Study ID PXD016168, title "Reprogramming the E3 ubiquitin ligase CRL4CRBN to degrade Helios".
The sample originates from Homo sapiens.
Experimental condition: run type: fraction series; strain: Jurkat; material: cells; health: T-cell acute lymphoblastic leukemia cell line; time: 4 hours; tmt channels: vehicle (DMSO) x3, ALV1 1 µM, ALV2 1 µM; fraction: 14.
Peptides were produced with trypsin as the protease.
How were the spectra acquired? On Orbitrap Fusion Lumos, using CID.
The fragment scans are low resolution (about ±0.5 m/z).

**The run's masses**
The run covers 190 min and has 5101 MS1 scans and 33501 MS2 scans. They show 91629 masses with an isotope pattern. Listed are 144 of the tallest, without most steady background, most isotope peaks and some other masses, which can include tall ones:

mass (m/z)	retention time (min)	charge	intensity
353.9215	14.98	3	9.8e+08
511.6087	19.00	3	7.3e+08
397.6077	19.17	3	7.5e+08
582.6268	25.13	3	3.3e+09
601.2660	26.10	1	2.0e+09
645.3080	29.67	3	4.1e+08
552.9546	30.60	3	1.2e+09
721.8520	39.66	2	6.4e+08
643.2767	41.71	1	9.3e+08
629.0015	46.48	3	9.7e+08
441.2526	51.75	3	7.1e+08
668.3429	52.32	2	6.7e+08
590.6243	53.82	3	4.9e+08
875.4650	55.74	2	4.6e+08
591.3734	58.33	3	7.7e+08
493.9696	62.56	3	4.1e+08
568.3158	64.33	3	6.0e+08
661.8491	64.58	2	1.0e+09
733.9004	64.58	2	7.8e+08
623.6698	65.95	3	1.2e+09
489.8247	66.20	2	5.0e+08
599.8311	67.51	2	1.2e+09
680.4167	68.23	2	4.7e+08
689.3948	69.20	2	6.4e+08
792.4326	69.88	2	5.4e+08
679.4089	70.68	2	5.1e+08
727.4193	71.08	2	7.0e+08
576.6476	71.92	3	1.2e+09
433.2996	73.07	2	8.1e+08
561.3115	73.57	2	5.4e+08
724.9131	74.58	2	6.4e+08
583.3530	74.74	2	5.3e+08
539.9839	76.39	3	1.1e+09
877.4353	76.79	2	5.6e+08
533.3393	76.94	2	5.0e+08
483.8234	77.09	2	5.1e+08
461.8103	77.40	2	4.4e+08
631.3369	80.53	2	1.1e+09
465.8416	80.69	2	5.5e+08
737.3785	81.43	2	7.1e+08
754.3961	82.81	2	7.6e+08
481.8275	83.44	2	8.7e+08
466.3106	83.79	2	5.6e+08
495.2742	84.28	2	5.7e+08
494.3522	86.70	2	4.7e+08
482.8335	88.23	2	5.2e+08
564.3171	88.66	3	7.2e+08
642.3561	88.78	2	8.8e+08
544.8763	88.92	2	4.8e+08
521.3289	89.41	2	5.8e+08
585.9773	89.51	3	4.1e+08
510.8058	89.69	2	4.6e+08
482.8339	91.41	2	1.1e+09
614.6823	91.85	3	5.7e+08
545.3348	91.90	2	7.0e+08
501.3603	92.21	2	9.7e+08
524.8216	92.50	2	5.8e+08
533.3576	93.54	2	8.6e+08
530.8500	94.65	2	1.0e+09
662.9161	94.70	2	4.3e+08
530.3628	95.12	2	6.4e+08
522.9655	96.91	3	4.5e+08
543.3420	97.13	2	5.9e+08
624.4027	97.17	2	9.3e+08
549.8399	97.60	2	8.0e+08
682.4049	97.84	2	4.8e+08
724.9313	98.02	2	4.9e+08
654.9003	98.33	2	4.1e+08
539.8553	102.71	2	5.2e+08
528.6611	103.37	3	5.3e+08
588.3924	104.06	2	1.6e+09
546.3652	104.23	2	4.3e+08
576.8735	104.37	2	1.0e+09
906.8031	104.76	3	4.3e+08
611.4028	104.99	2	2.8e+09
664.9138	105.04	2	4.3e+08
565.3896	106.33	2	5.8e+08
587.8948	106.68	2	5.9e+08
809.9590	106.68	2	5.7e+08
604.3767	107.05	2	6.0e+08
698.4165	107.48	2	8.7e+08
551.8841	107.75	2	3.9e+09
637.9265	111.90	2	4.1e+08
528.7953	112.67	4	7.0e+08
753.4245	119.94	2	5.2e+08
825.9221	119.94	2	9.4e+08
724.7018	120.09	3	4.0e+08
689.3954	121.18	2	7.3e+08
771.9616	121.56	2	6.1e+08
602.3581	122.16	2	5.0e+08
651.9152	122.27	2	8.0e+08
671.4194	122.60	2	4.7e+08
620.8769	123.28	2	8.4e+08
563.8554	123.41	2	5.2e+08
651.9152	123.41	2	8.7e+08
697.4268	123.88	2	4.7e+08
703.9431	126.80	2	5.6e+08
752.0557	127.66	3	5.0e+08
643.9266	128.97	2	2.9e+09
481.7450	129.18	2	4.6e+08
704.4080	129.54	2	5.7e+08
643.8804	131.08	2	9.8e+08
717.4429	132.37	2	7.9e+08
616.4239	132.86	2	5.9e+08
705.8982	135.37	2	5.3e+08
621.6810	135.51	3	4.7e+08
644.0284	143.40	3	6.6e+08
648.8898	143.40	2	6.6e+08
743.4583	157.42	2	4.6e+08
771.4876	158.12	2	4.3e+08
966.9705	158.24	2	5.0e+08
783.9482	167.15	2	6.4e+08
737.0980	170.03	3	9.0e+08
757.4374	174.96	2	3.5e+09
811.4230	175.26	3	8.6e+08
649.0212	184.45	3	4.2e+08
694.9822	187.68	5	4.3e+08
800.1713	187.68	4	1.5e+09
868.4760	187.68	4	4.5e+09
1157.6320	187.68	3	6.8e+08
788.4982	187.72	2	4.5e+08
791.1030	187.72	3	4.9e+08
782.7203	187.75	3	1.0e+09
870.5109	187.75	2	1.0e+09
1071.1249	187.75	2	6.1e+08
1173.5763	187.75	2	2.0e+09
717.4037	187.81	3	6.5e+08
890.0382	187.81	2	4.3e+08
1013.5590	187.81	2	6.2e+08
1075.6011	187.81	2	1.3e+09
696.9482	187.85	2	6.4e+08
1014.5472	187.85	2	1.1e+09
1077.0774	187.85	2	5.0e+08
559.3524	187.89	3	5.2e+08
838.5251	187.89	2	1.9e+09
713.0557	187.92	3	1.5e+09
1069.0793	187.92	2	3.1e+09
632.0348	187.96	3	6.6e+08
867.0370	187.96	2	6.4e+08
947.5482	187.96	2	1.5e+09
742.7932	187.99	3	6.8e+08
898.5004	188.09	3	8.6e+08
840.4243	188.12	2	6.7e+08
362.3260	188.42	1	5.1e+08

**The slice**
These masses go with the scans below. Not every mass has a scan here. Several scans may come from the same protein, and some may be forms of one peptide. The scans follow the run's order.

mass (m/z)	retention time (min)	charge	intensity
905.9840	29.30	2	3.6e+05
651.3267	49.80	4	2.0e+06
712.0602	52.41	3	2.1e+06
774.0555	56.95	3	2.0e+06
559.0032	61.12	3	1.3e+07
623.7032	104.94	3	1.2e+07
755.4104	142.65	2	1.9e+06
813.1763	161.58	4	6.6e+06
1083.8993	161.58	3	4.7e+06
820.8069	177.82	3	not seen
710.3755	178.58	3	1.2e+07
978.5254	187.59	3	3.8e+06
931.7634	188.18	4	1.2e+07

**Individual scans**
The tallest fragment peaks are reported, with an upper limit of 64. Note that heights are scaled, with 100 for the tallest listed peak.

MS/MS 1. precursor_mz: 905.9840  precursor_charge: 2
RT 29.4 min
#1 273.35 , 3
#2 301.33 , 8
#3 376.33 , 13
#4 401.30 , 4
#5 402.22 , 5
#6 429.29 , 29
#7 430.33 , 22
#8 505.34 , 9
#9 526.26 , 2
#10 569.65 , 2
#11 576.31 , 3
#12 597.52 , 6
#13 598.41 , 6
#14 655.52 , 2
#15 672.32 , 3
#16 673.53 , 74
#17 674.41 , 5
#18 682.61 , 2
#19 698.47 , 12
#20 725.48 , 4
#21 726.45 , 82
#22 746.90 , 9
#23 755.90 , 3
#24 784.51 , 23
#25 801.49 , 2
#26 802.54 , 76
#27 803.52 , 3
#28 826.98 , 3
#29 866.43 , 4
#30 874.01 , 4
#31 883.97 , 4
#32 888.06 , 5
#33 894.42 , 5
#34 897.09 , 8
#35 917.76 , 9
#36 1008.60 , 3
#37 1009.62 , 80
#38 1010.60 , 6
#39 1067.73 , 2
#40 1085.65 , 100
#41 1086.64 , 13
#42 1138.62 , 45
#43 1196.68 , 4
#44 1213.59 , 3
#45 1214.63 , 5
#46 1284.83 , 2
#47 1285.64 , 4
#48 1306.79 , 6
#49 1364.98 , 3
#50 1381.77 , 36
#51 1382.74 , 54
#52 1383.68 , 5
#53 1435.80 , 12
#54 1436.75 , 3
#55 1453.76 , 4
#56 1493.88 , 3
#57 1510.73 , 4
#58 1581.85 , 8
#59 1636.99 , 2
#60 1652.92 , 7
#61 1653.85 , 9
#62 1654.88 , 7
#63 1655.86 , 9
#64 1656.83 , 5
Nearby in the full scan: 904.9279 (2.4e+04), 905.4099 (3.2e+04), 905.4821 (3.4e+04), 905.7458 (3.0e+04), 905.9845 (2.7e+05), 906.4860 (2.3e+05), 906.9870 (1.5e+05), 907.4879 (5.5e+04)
Annotated peaks: a1 at 273.35, b1 at 301.33, y1 at 376.33, a2 at 401.30, b2 at 429.29, y2 at 505.34, b3 at 526.26, y3 at 576.31, b4 at 597.52, y4-H2O at 655.52, y4 at 673.53, y4 isotope at 674.41, a5 at 698.47, b5 at 726.45, y12-H2O 2+ at 746.90, y12 2+ at 755.90, y5-H2O at 784.51, y5 at 802.54, y5 isotope at 803.52, b7 at 894.42, prec-H2O 2+ at 897.09, b8 at 1009.62, b8 isotope at 1010.60, y8-H2O at 1067.73, y8 at 1085.65, y8 isotope at 1086.64, b9 at 1138.62, y9-H2O at 1196.68, y9 at 1214.63, y10 at 1285.64, b11 at 1306.79, y11 at 1382.74, y11 isotope at 1383.68, b12 at 1435.80, b12 isotope at 1436.75, y12-NH3 at 1493.88, y12 at 1510.73
Candidate peptides:
#1 [TMT6plex]-AQPAQ[Deamidated]PADEPAEK[TMT6plex], probability 95%

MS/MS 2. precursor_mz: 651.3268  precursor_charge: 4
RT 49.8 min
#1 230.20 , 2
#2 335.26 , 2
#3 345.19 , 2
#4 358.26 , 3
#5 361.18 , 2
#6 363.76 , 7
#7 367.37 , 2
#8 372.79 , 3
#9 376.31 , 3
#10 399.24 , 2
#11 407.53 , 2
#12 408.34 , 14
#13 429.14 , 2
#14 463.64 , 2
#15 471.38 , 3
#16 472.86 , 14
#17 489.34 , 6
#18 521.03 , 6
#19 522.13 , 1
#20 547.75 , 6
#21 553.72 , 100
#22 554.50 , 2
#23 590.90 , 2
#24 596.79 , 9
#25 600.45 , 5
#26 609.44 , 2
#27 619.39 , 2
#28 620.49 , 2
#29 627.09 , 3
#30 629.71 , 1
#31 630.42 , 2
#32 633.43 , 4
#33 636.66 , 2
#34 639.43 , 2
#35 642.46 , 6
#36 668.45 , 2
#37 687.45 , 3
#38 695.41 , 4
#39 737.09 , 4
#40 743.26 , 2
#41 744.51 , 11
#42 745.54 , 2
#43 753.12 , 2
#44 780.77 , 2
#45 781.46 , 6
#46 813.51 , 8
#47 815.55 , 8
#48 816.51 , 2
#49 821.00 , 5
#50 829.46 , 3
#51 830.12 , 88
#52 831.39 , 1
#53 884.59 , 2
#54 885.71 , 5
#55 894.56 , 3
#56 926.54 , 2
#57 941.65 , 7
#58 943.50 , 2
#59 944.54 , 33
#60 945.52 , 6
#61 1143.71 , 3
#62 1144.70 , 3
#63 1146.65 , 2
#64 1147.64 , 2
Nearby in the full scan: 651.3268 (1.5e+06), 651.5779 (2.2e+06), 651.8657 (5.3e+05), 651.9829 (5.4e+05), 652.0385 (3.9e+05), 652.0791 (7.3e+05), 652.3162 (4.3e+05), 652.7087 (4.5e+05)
Annotated peaks: b2 at 358.26, y1 at 376.31, b7 2+ at 408.34, b3 at 471.38, b8 2+ at 472.86, y11 3+ at 553.72, y12 3+ at 596.79, b4 at 600.45, b5 at 687.45, y8 2+ at 695.41, b6 at 744.51, b6 isotope at 745.54, y9 2+ at 753.12, b7 at 815.55, b7 isotope at 816.51, y11 2+ at 830.12, y12 2+ at 894.56, b8 at 944.54, b8 isotope at 945.52
Candidate peptides:
#1 [TMT6plex]-AGLESGAEPGDGDS[Phospho]DTTK[TMT6plex]K[TMT6plex], probability 60%
#2 [TMT6plex]-AGLESGAEPGDGDSDTT[Phospho]K[TMT6plex]K[TMT6plex], probability 20%
#3 [TMT6plex]-AGLESGAEPGDGDSDT[Phospho]TK[TMT6plex]K[TMT6plex], probability 20%
Too few site-determining ions to place the modification firmly.

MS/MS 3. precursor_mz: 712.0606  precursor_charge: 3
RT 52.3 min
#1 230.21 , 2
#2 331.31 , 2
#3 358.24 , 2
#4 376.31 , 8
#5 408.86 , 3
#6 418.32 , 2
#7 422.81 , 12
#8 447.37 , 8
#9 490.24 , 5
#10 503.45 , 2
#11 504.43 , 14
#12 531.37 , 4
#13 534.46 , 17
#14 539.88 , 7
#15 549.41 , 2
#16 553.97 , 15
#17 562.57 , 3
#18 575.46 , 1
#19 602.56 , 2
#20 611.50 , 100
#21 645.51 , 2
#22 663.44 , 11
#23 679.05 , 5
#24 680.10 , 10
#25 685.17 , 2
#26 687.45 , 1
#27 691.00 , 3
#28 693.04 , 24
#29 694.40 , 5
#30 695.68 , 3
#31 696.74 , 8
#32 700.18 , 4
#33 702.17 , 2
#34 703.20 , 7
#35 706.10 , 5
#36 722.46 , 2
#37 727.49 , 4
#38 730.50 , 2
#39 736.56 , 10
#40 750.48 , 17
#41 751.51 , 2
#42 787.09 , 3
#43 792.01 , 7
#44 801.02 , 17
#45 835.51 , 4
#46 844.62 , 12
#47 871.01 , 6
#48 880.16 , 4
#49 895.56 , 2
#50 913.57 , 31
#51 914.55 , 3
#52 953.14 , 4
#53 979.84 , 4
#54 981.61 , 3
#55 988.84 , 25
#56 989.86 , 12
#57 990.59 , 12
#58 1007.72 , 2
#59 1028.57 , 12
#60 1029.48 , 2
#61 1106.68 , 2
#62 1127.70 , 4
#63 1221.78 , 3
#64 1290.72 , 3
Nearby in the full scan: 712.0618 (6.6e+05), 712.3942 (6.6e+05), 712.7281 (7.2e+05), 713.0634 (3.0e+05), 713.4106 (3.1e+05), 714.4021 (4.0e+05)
Annotated peaks: y1 at 376.31, b3 2+ at 422.81, y2 at 447.37, b4 2+ at 504.43, y3 at 534.46, b5 2+ at 553.97, b6 2+ at 611.50, y4-H2O at 645.51, y4 at 663.44, b7 2+ at 693.04, b8-H2O 2+ at 727.49, b8 2+ at 736.56, y5 at 750.48, y5 isotope at 751.51, b9-H2O 2+ at 792.01, b9 2+ at 801.02, b10-H2O 2+ at 835.51, b3 or b10 2+ at 844.62, b11-H2O 2+ at 871.01, b11 2+ at 880.16, y6-H2O at 895.56, y6 at 913.57, y6 isotope at 914.55, b4-NH3 at 990.59, y7 at 1028.57, y7 isotope at 1029.48, b5 at 1106.68, y8 at 1127.70, b6 at 1221.78, y9 at 1290.72
Candidate peptides:
#1 [TMT6plex]-K[TMT6plex]QEYVDYSESAK[TMT6plex], probability 99%

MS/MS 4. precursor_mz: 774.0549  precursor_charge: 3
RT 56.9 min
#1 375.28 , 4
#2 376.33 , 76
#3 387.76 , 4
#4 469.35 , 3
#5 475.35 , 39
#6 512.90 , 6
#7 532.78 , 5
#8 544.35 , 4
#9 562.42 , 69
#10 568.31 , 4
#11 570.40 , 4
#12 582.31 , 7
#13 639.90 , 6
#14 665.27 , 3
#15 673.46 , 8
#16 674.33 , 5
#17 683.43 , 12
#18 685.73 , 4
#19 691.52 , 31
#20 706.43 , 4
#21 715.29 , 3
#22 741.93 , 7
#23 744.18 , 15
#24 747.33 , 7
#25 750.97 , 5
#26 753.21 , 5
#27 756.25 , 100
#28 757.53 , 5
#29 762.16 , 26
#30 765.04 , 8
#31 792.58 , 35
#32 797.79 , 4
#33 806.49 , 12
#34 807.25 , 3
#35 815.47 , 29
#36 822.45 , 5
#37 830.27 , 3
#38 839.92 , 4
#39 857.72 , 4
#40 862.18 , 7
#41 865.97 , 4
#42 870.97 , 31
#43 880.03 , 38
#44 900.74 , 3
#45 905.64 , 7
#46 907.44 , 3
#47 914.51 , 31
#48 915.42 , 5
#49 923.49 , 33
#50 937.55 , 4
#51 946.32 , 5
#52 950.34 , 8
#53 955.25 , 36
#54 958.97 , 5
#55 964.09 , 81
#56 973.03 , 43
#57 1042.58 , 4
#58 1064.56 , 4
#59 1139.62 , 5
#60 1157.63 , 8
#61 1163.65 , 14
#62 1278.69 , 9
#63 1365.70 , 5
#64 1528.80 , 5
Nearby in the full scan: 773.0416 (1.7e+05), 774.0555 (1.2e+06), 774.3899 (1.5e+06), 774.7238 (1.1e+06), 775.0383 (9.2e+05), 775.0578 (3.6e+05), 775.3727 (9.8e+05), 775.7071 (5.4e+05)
Annotated peaks: y1 at 376.33, y2 at 475.35, b9 2+ at 532.78, y3-H2O at 544.35, y3 at 562.42, b10 2+ at 582.31, b11 2+ at 639.90, y4-H2O at 673.46, y4-H2O isotope at 674.33, b12 2+ at 683.43, y4 at 691.52, b13 2+ at 765.04, y5 at 792.58, b14-H2O 2+ at 806.49, b14 2+ at 815.47, b7 at 822.45, b15-H2O 2+ at 870.97, b15 2+ at 880.03, b16-H2O 2+ at 914.51, b16 2+ at 923.49, y6-H2O at 937.55, b17-H2O 2+ at 964.09, b17 2+ at 973.03, y7 at 1042.58, b9 at 1064.56, y8-H2O at 1139.62, y8 at 1157.63, b10 at 1163.65, b11 at 1278.69, b12 at 1365.70, b13 at 1528.80
Candidate peptides:
#1 LLEAHEEQNVDSYTESVK[TMT6plex], probability 99%

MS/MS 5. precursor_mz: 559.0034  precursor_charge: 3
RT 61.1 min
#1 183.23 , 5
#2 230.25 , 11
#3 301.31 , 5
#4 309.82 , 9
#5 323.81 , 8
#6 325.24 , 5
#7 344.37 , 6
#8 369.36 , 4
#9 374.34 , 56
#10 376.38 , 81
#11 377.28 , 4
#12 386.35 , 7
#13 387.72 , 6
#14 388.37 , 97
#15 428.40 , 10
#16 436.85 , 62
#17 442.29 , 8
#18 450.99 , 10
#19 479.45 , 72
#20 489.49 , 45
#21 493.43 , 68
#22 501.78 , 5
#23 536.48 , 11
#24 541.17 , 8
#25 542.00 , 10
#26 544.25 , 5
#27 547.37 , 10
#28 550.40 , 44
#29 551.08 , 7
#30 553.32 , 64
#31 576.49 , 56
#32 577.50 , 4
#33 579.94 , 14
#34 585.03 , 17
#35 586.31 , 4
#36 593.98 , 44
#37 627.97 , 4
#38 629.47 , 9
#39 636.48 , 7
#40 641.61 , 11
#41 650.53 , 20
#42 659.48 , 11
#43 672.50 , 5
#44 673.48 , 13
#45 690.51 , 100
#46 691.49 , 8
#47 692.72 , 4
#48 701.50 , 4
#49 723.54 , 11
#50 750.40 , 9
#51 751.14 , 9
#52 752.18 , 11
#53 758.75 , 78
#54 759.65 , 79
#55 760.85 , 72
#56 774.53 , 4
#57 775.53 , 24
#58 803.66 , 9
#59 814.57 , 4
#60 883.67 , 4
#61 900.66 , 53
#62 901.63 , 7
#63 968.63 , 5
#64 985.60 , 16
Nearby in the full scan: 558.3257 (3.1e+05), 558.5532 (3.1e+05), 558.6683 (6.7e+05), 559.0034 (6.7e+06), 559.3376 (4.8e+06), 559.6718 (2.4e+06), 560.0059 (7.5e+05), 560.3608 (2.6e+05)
Annotated peaks: b3 2+ at 323.81, y1 at 376.38, y1 isotope at 377.28, b1 at 386.35, b4 2+ at 388.37, b5 2+ at 436.85, y6 2+ at 450.99, y2 at 489.49, b6 2+ at 493.43, b7 2+ at 550.40, prec-H2O 3+ at 553.32, y3 at 576.49, y3 isotope at 577.50, b8-H2O 2+ at 585.03, b8 2+ at 593.98, b3-NH3 at 629.47, y9-H2O 2+ at 636.48, b9-H2O 2+ at 641.61, b9 2+ at 650.53, y4-H2O at 672.50, y4-NH3 at 673.48, y4 at 690.51, y4 isotope at 691.49, b4 at 775.53, y5 at 803.66, y6-NH3 at 883.67, y6 at 900.66, y6 isotope at 901.63, b6-NH3 at 968.63, b6 at 985.60
Candidate peptides:
#1 [TMT6plex]-RPYEPINSIK[TMT6plex], probability 99%

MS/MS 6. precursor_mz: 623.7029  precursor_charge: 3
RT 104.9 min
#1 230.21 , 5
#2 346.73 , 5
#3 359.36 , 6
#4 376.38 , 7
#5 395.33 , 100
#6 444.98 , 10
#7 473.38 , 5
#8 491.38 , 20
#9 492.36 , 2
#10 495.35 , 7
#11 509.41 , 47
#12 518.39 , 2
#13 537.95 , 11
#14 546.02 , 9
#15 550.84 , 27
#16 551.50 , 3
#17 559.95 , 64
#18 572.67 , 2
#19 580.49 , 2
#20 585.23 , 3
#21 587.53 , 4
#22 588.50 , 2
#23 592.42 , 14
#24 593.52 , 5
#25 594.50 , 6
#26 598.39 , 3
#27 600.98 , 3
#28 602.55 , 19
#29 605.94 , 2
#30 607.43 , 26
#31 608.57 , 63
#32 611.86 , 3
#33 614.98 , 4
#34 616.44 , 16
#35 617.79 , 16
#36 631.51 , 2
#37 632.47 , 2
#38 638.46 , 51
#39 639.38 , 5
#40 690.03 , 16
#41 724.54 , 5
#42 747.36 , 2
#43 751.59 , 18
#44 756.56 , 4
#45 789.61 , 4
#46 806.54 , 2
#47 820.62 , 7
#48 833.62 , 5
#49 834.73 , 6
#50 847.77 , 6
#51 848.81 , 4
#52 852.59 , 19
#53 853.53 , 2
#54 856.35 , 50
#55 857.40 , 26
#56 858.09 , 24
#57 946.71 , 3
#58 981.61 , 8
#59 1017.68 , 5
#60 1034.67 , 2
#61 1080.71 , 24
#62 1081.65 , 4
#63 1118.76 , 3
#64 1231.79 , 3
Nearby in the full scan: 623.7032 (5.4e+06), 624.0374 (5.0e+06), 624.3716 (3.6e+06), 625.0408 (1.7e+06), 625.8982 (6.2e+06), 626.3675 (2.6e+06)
Annotated peaks: y1-NH3 at 359.36, y1 at 376.38, b3 2+ at 395.33, b4 2+ at 444.98, y2-H2O at 473.38, y2 at 491.38, y2 isotope at 492.36, b5 2+ at 509.41, b6-H2O 2+ at 550.84, b6 2+ at 559.95, b1 at 587.53, y8 2+ at 598.39, b7-H2O 2+ at 607.43, b7 2+ at 616.44, prec-H2O 3+ at 617.79, y3 at 638.46, y3 isotope at 639.38, b8 2+ at 690.03, y4 at 751.59, b3 at 789.61, y5 at 852.59, y5 isotope at 853.53, y6 at 981.61, b5 at 1017.68, y7 at 1080.71, y7 isotope at 1081.65, b6 at 1118.76, b7 at 1231.79
Candidate peptides:
#1 [TMT6plex]-K[TMT6plex]SDVETIFS[Formyl]K[TMT6plex], probability 90%

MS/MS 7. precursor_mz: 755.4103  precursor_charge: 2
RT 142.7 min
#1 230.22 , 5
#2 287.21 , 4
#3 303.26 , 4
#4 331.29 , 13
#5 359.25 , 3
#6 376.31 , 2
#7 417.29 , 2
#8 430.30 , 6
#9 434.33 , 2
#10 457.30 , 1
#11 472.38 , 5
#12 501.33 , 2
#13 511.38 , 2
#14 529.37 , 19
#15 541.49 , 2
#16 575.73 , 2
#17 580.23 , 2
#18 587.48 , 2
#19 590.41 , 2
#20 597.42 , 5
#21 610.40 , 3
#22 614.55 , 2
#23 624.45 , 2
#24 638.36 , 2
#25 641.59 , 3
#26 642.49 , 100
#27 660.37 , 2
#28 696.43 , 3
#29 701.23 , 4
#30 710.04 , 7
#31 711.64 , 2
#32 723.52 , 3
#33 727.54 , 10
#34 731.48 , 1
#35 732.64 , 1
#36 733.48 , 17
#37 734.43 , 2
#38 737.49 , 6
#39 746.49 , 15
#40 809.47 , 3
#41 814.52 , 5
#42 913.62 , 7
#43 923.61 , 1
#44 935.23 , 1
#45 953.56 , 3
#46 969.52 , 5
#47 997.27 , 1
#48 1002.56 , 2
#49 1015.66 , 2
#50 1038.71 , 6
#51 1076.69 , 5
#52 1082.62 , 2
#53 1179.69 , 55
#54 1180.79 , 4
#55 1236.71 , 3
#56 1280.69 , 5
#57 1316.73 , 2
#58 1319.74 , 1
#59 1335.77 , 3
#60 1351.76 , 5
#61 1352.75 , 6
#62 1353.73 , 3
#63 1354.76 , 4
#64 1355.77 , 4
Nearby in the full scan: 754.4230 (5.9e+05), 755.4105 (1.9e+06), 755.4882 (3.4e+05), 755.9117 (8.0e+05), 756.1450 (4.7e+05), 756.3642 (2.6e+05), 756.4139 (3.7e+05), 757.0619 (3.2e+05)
Annotated peaks: a1 at 303.26, b1 at 331.29, y3 at 434.33, b3 at 541.49, y9 2+ at 590.41, y4 at 597.42, y5 at 696.43, prec-H2O 2+ at 746.49, y6 at 809.47, b5 at 814.52, b6 at 913.62, y7 at 969.52, b7 at 1076.69, y8 at 1082.62, y9 at 1179.69, y9 isotope at 1180.79, b8 at 1236.71, b9 at 1335.77
Candidate peptides:
#1 [TMT6plex]-TPLC[Carbamidomethyl]LVYC[Carbamidomethyl]VR, probability 99%

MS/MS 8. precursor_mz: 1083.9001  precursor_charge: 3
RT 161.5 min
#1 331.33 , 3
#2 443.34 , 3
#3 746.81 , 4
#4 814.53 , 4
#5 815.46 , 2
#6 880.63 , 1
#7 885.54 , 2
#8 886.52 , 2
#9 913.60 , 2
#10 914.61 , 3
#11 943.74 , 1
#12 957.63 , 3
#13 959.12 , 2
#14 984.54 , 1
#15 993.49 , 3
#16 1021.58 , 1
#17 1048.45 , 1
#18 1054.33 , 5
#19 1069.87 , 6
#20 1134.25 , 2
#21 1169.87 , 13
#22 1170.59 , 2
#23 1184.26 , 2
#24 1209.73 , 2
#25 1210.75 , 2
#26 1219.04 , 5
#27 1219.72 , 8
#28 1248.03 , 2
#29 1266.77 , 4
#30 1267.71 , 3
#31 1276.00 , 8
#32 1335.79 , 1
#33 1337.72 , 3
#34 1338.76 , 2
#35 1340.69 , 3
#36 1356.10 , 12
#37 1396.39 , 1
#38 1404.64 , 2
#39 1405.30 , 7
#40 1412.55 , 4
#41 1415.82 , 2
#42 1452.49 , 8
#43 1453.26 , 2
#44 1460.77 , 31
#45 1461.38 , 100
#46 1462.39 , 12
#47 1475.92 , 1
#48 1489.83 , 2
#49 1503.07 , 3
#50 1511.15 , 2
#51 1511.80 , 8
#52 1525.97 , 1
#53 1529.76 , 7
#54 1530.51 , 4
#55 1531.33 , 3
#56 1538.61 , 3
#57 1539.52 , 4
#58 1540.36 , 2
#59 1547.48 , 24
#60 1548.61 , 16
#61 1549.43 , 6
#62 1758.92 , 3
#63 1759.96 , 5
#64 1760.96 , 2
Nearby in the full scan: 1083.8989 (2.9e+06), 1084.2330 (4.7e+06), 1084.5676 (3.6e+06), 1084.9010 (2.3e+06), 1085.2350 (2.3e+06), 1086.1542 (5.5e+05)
Compared with scan 7, the neutral mass is about 1739.87 Da heavier. The peaks in common include scan 7's b1, b6 and b9.
Annotated peaks: b1 at 331.33, y4 at 443.34, y9 at 885.54, y9 isotope at 886.52, b6 at 913.60, b18 2+ at 1069.87, b8-NH3 at 1219.72, y13 at 1266.77, y13 isotope at 1267.71, b9 at 1335.79, y14 at 1337.72, y14 isotope at 1338.76, b25 2+ at 1404.64, b26-H2O 2+ at 1452.49, b26 2+ at 1461.38, b28 2+ at 1538.61, y19 at 1758.92
Candidate peptides:
#1 [TMT6plex]-TPLC[Carbamidomethyl]LVYC[Carbamidomethyl]VRPGGPIAGPQVAGANENPGR, probability 99%

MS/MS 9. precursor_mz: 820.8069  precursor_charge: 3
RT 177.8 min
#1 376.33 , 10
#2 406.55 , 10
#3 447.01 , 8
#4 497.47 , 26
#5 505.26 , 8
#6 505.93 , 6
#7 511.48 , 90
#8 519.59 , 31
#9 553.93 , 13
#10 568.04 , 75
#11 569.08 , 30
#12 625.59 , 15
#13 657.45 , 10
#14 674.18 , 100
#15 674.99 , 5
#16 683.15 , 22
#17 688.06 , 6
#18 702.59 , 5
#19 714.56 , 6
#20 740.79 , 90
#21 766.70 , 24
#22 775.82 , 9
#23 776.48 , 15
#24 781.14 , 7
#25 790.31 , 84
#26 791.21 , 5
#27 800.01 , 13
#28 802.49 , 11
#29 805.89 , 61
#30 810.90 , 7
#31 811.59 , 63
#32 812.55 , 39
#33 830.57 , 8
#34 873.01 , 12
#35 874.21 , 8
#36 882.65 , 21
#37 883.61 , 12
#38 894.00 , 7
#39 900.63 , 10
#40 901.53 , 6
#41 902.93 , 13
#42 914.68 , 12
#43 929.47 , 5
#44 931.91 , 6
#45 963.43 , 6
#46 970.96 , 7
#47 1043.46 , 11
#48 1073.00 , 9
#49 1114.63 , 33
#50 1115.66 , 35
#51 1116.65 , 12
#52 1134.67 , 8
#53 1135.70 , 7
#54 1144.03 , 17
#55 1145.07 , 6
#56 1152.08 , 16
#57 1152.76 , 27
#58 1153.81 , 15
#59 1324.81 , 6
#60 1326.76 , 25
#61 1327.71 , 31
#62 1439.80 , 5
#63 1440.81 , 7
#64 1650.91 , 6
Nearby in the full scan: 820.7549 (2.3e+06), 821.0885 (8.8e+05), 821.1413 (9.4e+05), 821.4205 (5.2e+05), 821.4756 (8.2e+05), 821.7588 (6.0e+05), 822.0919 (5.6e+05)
Annotated peaks: y1 at 376.33, y6 2+ at 406.55, b7 2+ at 519.59, b9 2+ at 625.59, y4 at 657.45, y17 3+ or b10-H2O 2+ at 674.18, b10 2+ at 683.15, y5 at 714.56, b11 2+ at 740.79, b12 2+ at 790.31, y6 at 811.59, y6 isotope at 812.55, y7 at 882.65, y7 isotope at 883.61, b6 at 900.63, b6 isotope at 901.53, b15 2+ at 902.93, b18 2+ at 1043.46, y11 at 1324.81
Candidate peptides:
#1 [TMT6plex]-VINIC[Carbamidomethyl]AHVLDDVAPGPAIK[TMT6plex], probability 99%

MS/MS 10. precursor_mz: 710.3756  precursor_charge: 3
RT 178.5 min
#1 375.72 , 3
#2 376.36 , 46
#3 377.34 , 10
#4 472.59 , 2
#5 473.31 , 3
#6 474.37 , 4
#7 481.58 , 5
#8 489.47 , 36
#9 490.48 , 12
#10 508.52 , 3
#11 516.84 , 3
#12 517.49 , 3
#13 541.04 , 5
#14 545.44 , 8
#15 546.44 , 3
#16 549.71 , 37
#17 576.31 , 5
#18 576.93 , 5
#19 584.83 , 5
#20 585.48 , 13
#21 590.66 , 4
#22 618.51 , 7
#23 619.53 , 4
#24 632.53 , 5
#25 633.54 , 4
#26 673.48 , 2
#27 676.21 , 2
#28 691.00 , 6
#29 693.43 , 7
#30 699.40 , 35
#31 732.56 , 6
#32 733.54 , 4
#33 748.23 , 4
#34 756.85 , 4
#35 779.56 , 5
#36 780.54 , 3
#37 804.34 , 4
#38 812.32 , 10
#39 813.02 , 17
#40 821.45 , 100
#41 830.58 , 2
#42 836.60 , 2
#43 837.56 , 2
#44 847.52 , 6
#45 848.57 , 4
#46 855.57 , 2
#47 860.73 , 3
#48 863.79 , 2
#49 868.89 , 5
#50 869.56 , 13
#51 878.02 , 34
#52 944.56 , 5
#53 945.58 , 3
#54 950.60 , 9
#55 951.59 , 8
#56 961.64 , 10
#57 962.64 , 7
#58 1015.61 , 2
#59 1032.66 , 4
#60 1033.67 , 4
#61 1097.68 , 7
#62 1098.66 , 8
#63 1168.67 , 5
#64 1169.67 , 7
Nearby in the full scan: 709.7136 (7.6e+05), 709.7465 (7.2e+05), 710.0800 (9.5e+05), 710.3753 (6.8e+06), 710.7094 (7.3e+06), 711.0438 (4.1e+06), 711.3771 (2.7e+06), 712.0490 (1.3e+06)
Annotated peaks: y1 at 376.36, y1 isotope at 377.34, b2 at 474.37, y2 at 489.47, y2 isotope at 490.48, y7 2+ at 516.84, b3 at 545.44, b3 isotope at 546.44, b8 2+ at 549.71, y3 at 618.51, b4 at 632.53, b11 2+ at 699.40, y4 at 732.56, y4 isotope at 733.54, b5 at 779.56, y5-NH3 at 830.58, b6 at 836.60, y5 at 847.52, y5 isotope at 848.57, y6-NH3 at 944.56, y6-NH3 isotope at 945.58, b7 at 950.60, y6 at 961.64, y6 isotope at 962.64, y7 at 1032.66, b8 at 1097.68, b9 at 1168.67
Candidate peptides:
#1 [TMT6plex]-IMASFGNFANDNEIK[TMT6plex], probability 99%

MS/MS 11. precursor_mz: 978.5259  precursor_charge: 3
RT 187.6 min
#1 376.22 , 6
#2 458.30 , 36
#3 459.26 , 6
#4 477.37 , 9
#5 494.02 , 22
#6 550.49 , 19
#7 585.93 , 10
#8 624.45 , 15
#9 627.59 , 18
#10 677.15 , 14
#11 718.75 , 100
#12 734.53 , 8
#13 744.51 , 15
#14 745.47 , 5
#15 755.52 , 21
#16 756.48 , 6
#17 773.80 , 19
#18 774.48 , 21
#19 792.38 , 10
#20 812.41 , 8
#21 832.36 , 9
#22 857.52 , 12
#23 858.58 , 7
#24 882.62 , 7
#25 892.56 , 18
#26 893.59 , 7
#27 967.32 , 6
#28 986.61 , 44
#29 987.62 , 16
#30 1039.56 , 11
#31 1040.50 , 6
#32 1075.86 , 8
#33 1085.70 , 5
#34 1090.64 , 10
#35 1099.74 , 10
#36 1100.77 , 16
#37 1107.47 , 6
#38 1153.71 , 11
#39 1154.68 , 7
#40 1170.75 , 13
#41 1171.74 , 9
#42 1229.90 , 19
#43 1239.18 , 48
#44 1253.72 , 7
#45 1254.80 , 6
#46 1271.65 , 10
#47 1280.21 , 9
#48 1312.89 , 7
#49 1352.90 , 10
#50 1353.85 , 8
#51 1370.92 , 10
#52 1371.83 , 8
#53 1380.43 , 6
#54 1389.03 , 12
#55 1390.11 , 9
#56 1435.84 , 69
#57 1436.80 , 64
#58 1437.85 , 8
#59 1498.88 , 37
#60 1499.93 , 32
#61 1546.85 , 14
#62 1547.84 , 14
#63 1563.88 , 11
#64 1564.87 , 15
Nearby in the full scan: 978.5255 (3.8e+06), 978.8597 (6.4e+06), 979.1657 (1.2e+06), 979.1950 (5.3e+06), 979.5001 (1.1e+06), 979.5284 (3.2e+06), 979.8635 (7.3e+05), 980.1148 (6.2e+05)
Annotated peaks: y1 at 376.22, b2 at 458.30, b2 isotope at 459.26, y2 at 477.37, b7 2+ at 494.02, b8 2+ at 550.49, b9 2+ at 585.93, y3 at 624.45, b11-H2O 2+ at 677.15, y10 2+ at 718.75, b5 at 744.51, b5 isotope at 745.47, y4 at 755.52, y4 isotope at 756.48, y12 2+ at 832.36, b6 at 857.52, b6 isotope at 858.58, y5 at 892.56, y5 isotope at 893.59, b7 at 986.61, b7 isotope at 987.62, y6 at 1039.56, y6 isotope at 1040.50, b8 at 1099.74, y7 at 1153.71, y7 isotope at 1154.68, b9 at 1170.75, b9 isotope at 1171.74, b10-H2O at 1253.72, b11 at 1370.92, b11 isotope at 1371.83, y10 at 1435.84, y10 isotope at 1436.80, b12 at 1498.88, b12 isotope at 1499.93, y11-NH3 at 1546.85, y11-NH3 isotope at 1547.84, y11 at 1563.88
Candidate peptides:
#1 [TMT6plex]-LN[Deamidated]ATNIELATVQPGQNFHMFTK[TMT6plex], probability 70%
#2 [TMT6plex]-LNATN[Deamidated]IELATVQPGQNFHMFTK[TMT6plex], probability 25%
Too few site-determining ions to place the modification firmly.

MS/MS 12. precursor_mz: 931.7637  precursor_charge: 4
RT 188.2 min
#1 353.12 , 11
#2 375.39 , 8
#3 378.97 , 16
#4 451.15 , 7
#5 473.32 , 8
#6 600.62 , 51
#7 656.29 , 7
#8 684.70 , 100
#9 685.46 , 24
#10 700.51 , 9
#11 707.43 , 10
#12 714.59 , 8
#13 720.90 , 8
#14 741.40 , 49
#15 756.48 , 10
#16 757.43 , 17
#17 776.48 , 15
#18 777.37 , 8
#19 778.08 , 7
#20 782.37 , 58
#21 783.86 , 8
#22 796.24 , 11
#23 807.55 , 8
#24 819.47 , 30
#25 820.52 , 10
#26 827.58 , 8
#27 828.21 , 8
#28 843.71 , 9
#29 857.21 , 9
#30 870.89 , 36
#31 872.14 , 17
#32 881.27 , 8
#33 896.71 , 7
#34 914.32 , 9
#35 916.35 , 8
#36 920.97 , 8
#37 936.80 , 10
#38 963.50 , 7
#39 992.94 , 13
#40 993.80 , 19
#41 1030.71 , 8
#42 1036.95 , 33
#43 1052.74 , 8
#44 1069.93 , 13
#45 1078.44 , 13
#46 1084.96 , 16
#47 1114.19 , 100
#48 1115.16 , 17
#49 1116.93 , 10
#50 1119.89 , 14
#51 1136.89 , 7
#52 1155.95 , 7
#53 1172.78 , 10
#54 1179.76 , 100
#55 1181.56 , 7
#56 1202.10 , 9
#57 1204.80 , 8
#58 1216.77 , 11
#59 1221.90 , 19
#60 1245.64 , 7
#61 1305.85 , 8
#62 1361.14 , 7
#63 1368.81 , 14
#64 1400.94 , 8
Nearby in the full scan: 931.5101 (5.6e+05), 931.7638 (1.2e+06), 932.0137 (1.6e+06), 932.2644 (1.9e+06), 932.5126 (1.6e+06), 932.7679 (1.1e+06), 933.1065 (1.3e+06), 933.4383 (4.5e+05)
Annotated peaks: y5 2+ at 378.97, y2 at 473.32, y9 2+ at 600.62, y11 2+ at 684.70, y12 2+ at 741.40, y5 at 756.48, y13 2+ at 776.48, b13 2+ at 807.55, y15 2+ at 870.89, b7 at 896.71, y6 at 916.35, b15 2+ at 936.80, b16 2+ at 992.94, b17 2+ at 1036.95, b9 at 1172.78, y9-H2O at 1181.56, b24 2+ at 1361.14
Candidate peptides:
#1 [TMT6plex]-AAQVALLYLQELAEELSTALPAPVSC[Carbamidomethyl]PEGPK[TMT6plex], probability 90%

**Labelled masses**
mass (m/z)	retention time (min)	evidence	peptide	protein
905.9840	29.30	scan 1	[TMT6plex]-AQPAQ[Deamidated]PADEPAEK[TMT6plex]	PSMA1
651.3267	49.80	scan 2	[TMT6plex]-AGLESGAEPGDGDS[Phospho]DTTK[TMT6plex]K[TMT6plex] (site uncertain)	DKC1
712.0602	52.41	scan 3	[TMT6plex]-K[TMT6plex]QEYVDYSESAK[TMT6plex]	DKC1
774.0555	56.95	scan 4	LLEAHEEQNVDSYTESVK[TMT6plex]	NAPA
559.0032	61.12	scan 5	[TMT6plex]-RPYEPINSIK[TMT6plex]	GTF3C2
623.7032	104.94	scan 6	[TMT6plex]-K[TMT6plex]SDVETIFS[Formyl]K[TMT6plex]	RALY
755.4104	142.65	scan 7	[TMT6plex]-TPLC[Carbamidomethyl]LVYC[Carbamidomethyl]VR	KTI12
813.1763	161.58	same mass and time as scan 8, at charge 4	[TMT6plex]-TPLC[Carbamidomethyl]LVYC[Carbamidomethyl]VRPGGPIAGPQVAGANENPGR	KTI12
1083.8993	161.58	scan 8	[TMT6plex]-TPLC[Carbamidomethyl]LVYC[Carbamidomethyl]VRPGGPIAGPQVAGANENPGR	KTI12
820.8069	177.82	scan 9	[TMT6plex]-VINIC[Carbamidomethyl]AHVLDDVAPGPAIK[TMT6plex]	HTT
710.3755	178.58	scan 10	[TMT6plex]-IMASFGNFANDNEIK[TMT6plex]	HTT
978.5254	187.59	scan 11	[TMT6plex]-LN[Deamidated]ATNIELATVQPGQNFHMFTK[TMT6plex] (site uncertain)	PSMA5
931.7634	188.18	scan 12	[TMT6plex]-AAQVALLYLQELAEELSTALPAPVSC[Carbamidomethyl]PEGPK[TMT6plex]	GTF3C2

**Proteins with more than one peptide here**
- Scans 2 and 3: 2 peptides of H/ACA ribonucleoprotein complex subunit DKC1 (DKC1, O60832). These scans cover residues 413-424 and 481-499 of its 514 residues.
- Scans 5 and 12: 2 peptides of General transcription factor 3C polypeptide 2 (GTF3C2, Q8WUA4). These scans cover residues 187-217 and 645-654 of its 911 residues.
- Scans 7 and 8: 2 peptides of Protein KTI12 homolog (KTI12, Q96EK9). These scans cover residues 100-128 of its 354 residues.
- Scans 9 and 10: 2 peptides of Huntingtin (HTT, P42858). These scans cover residues 235-249 and 1148-1166 of its 3142 residues.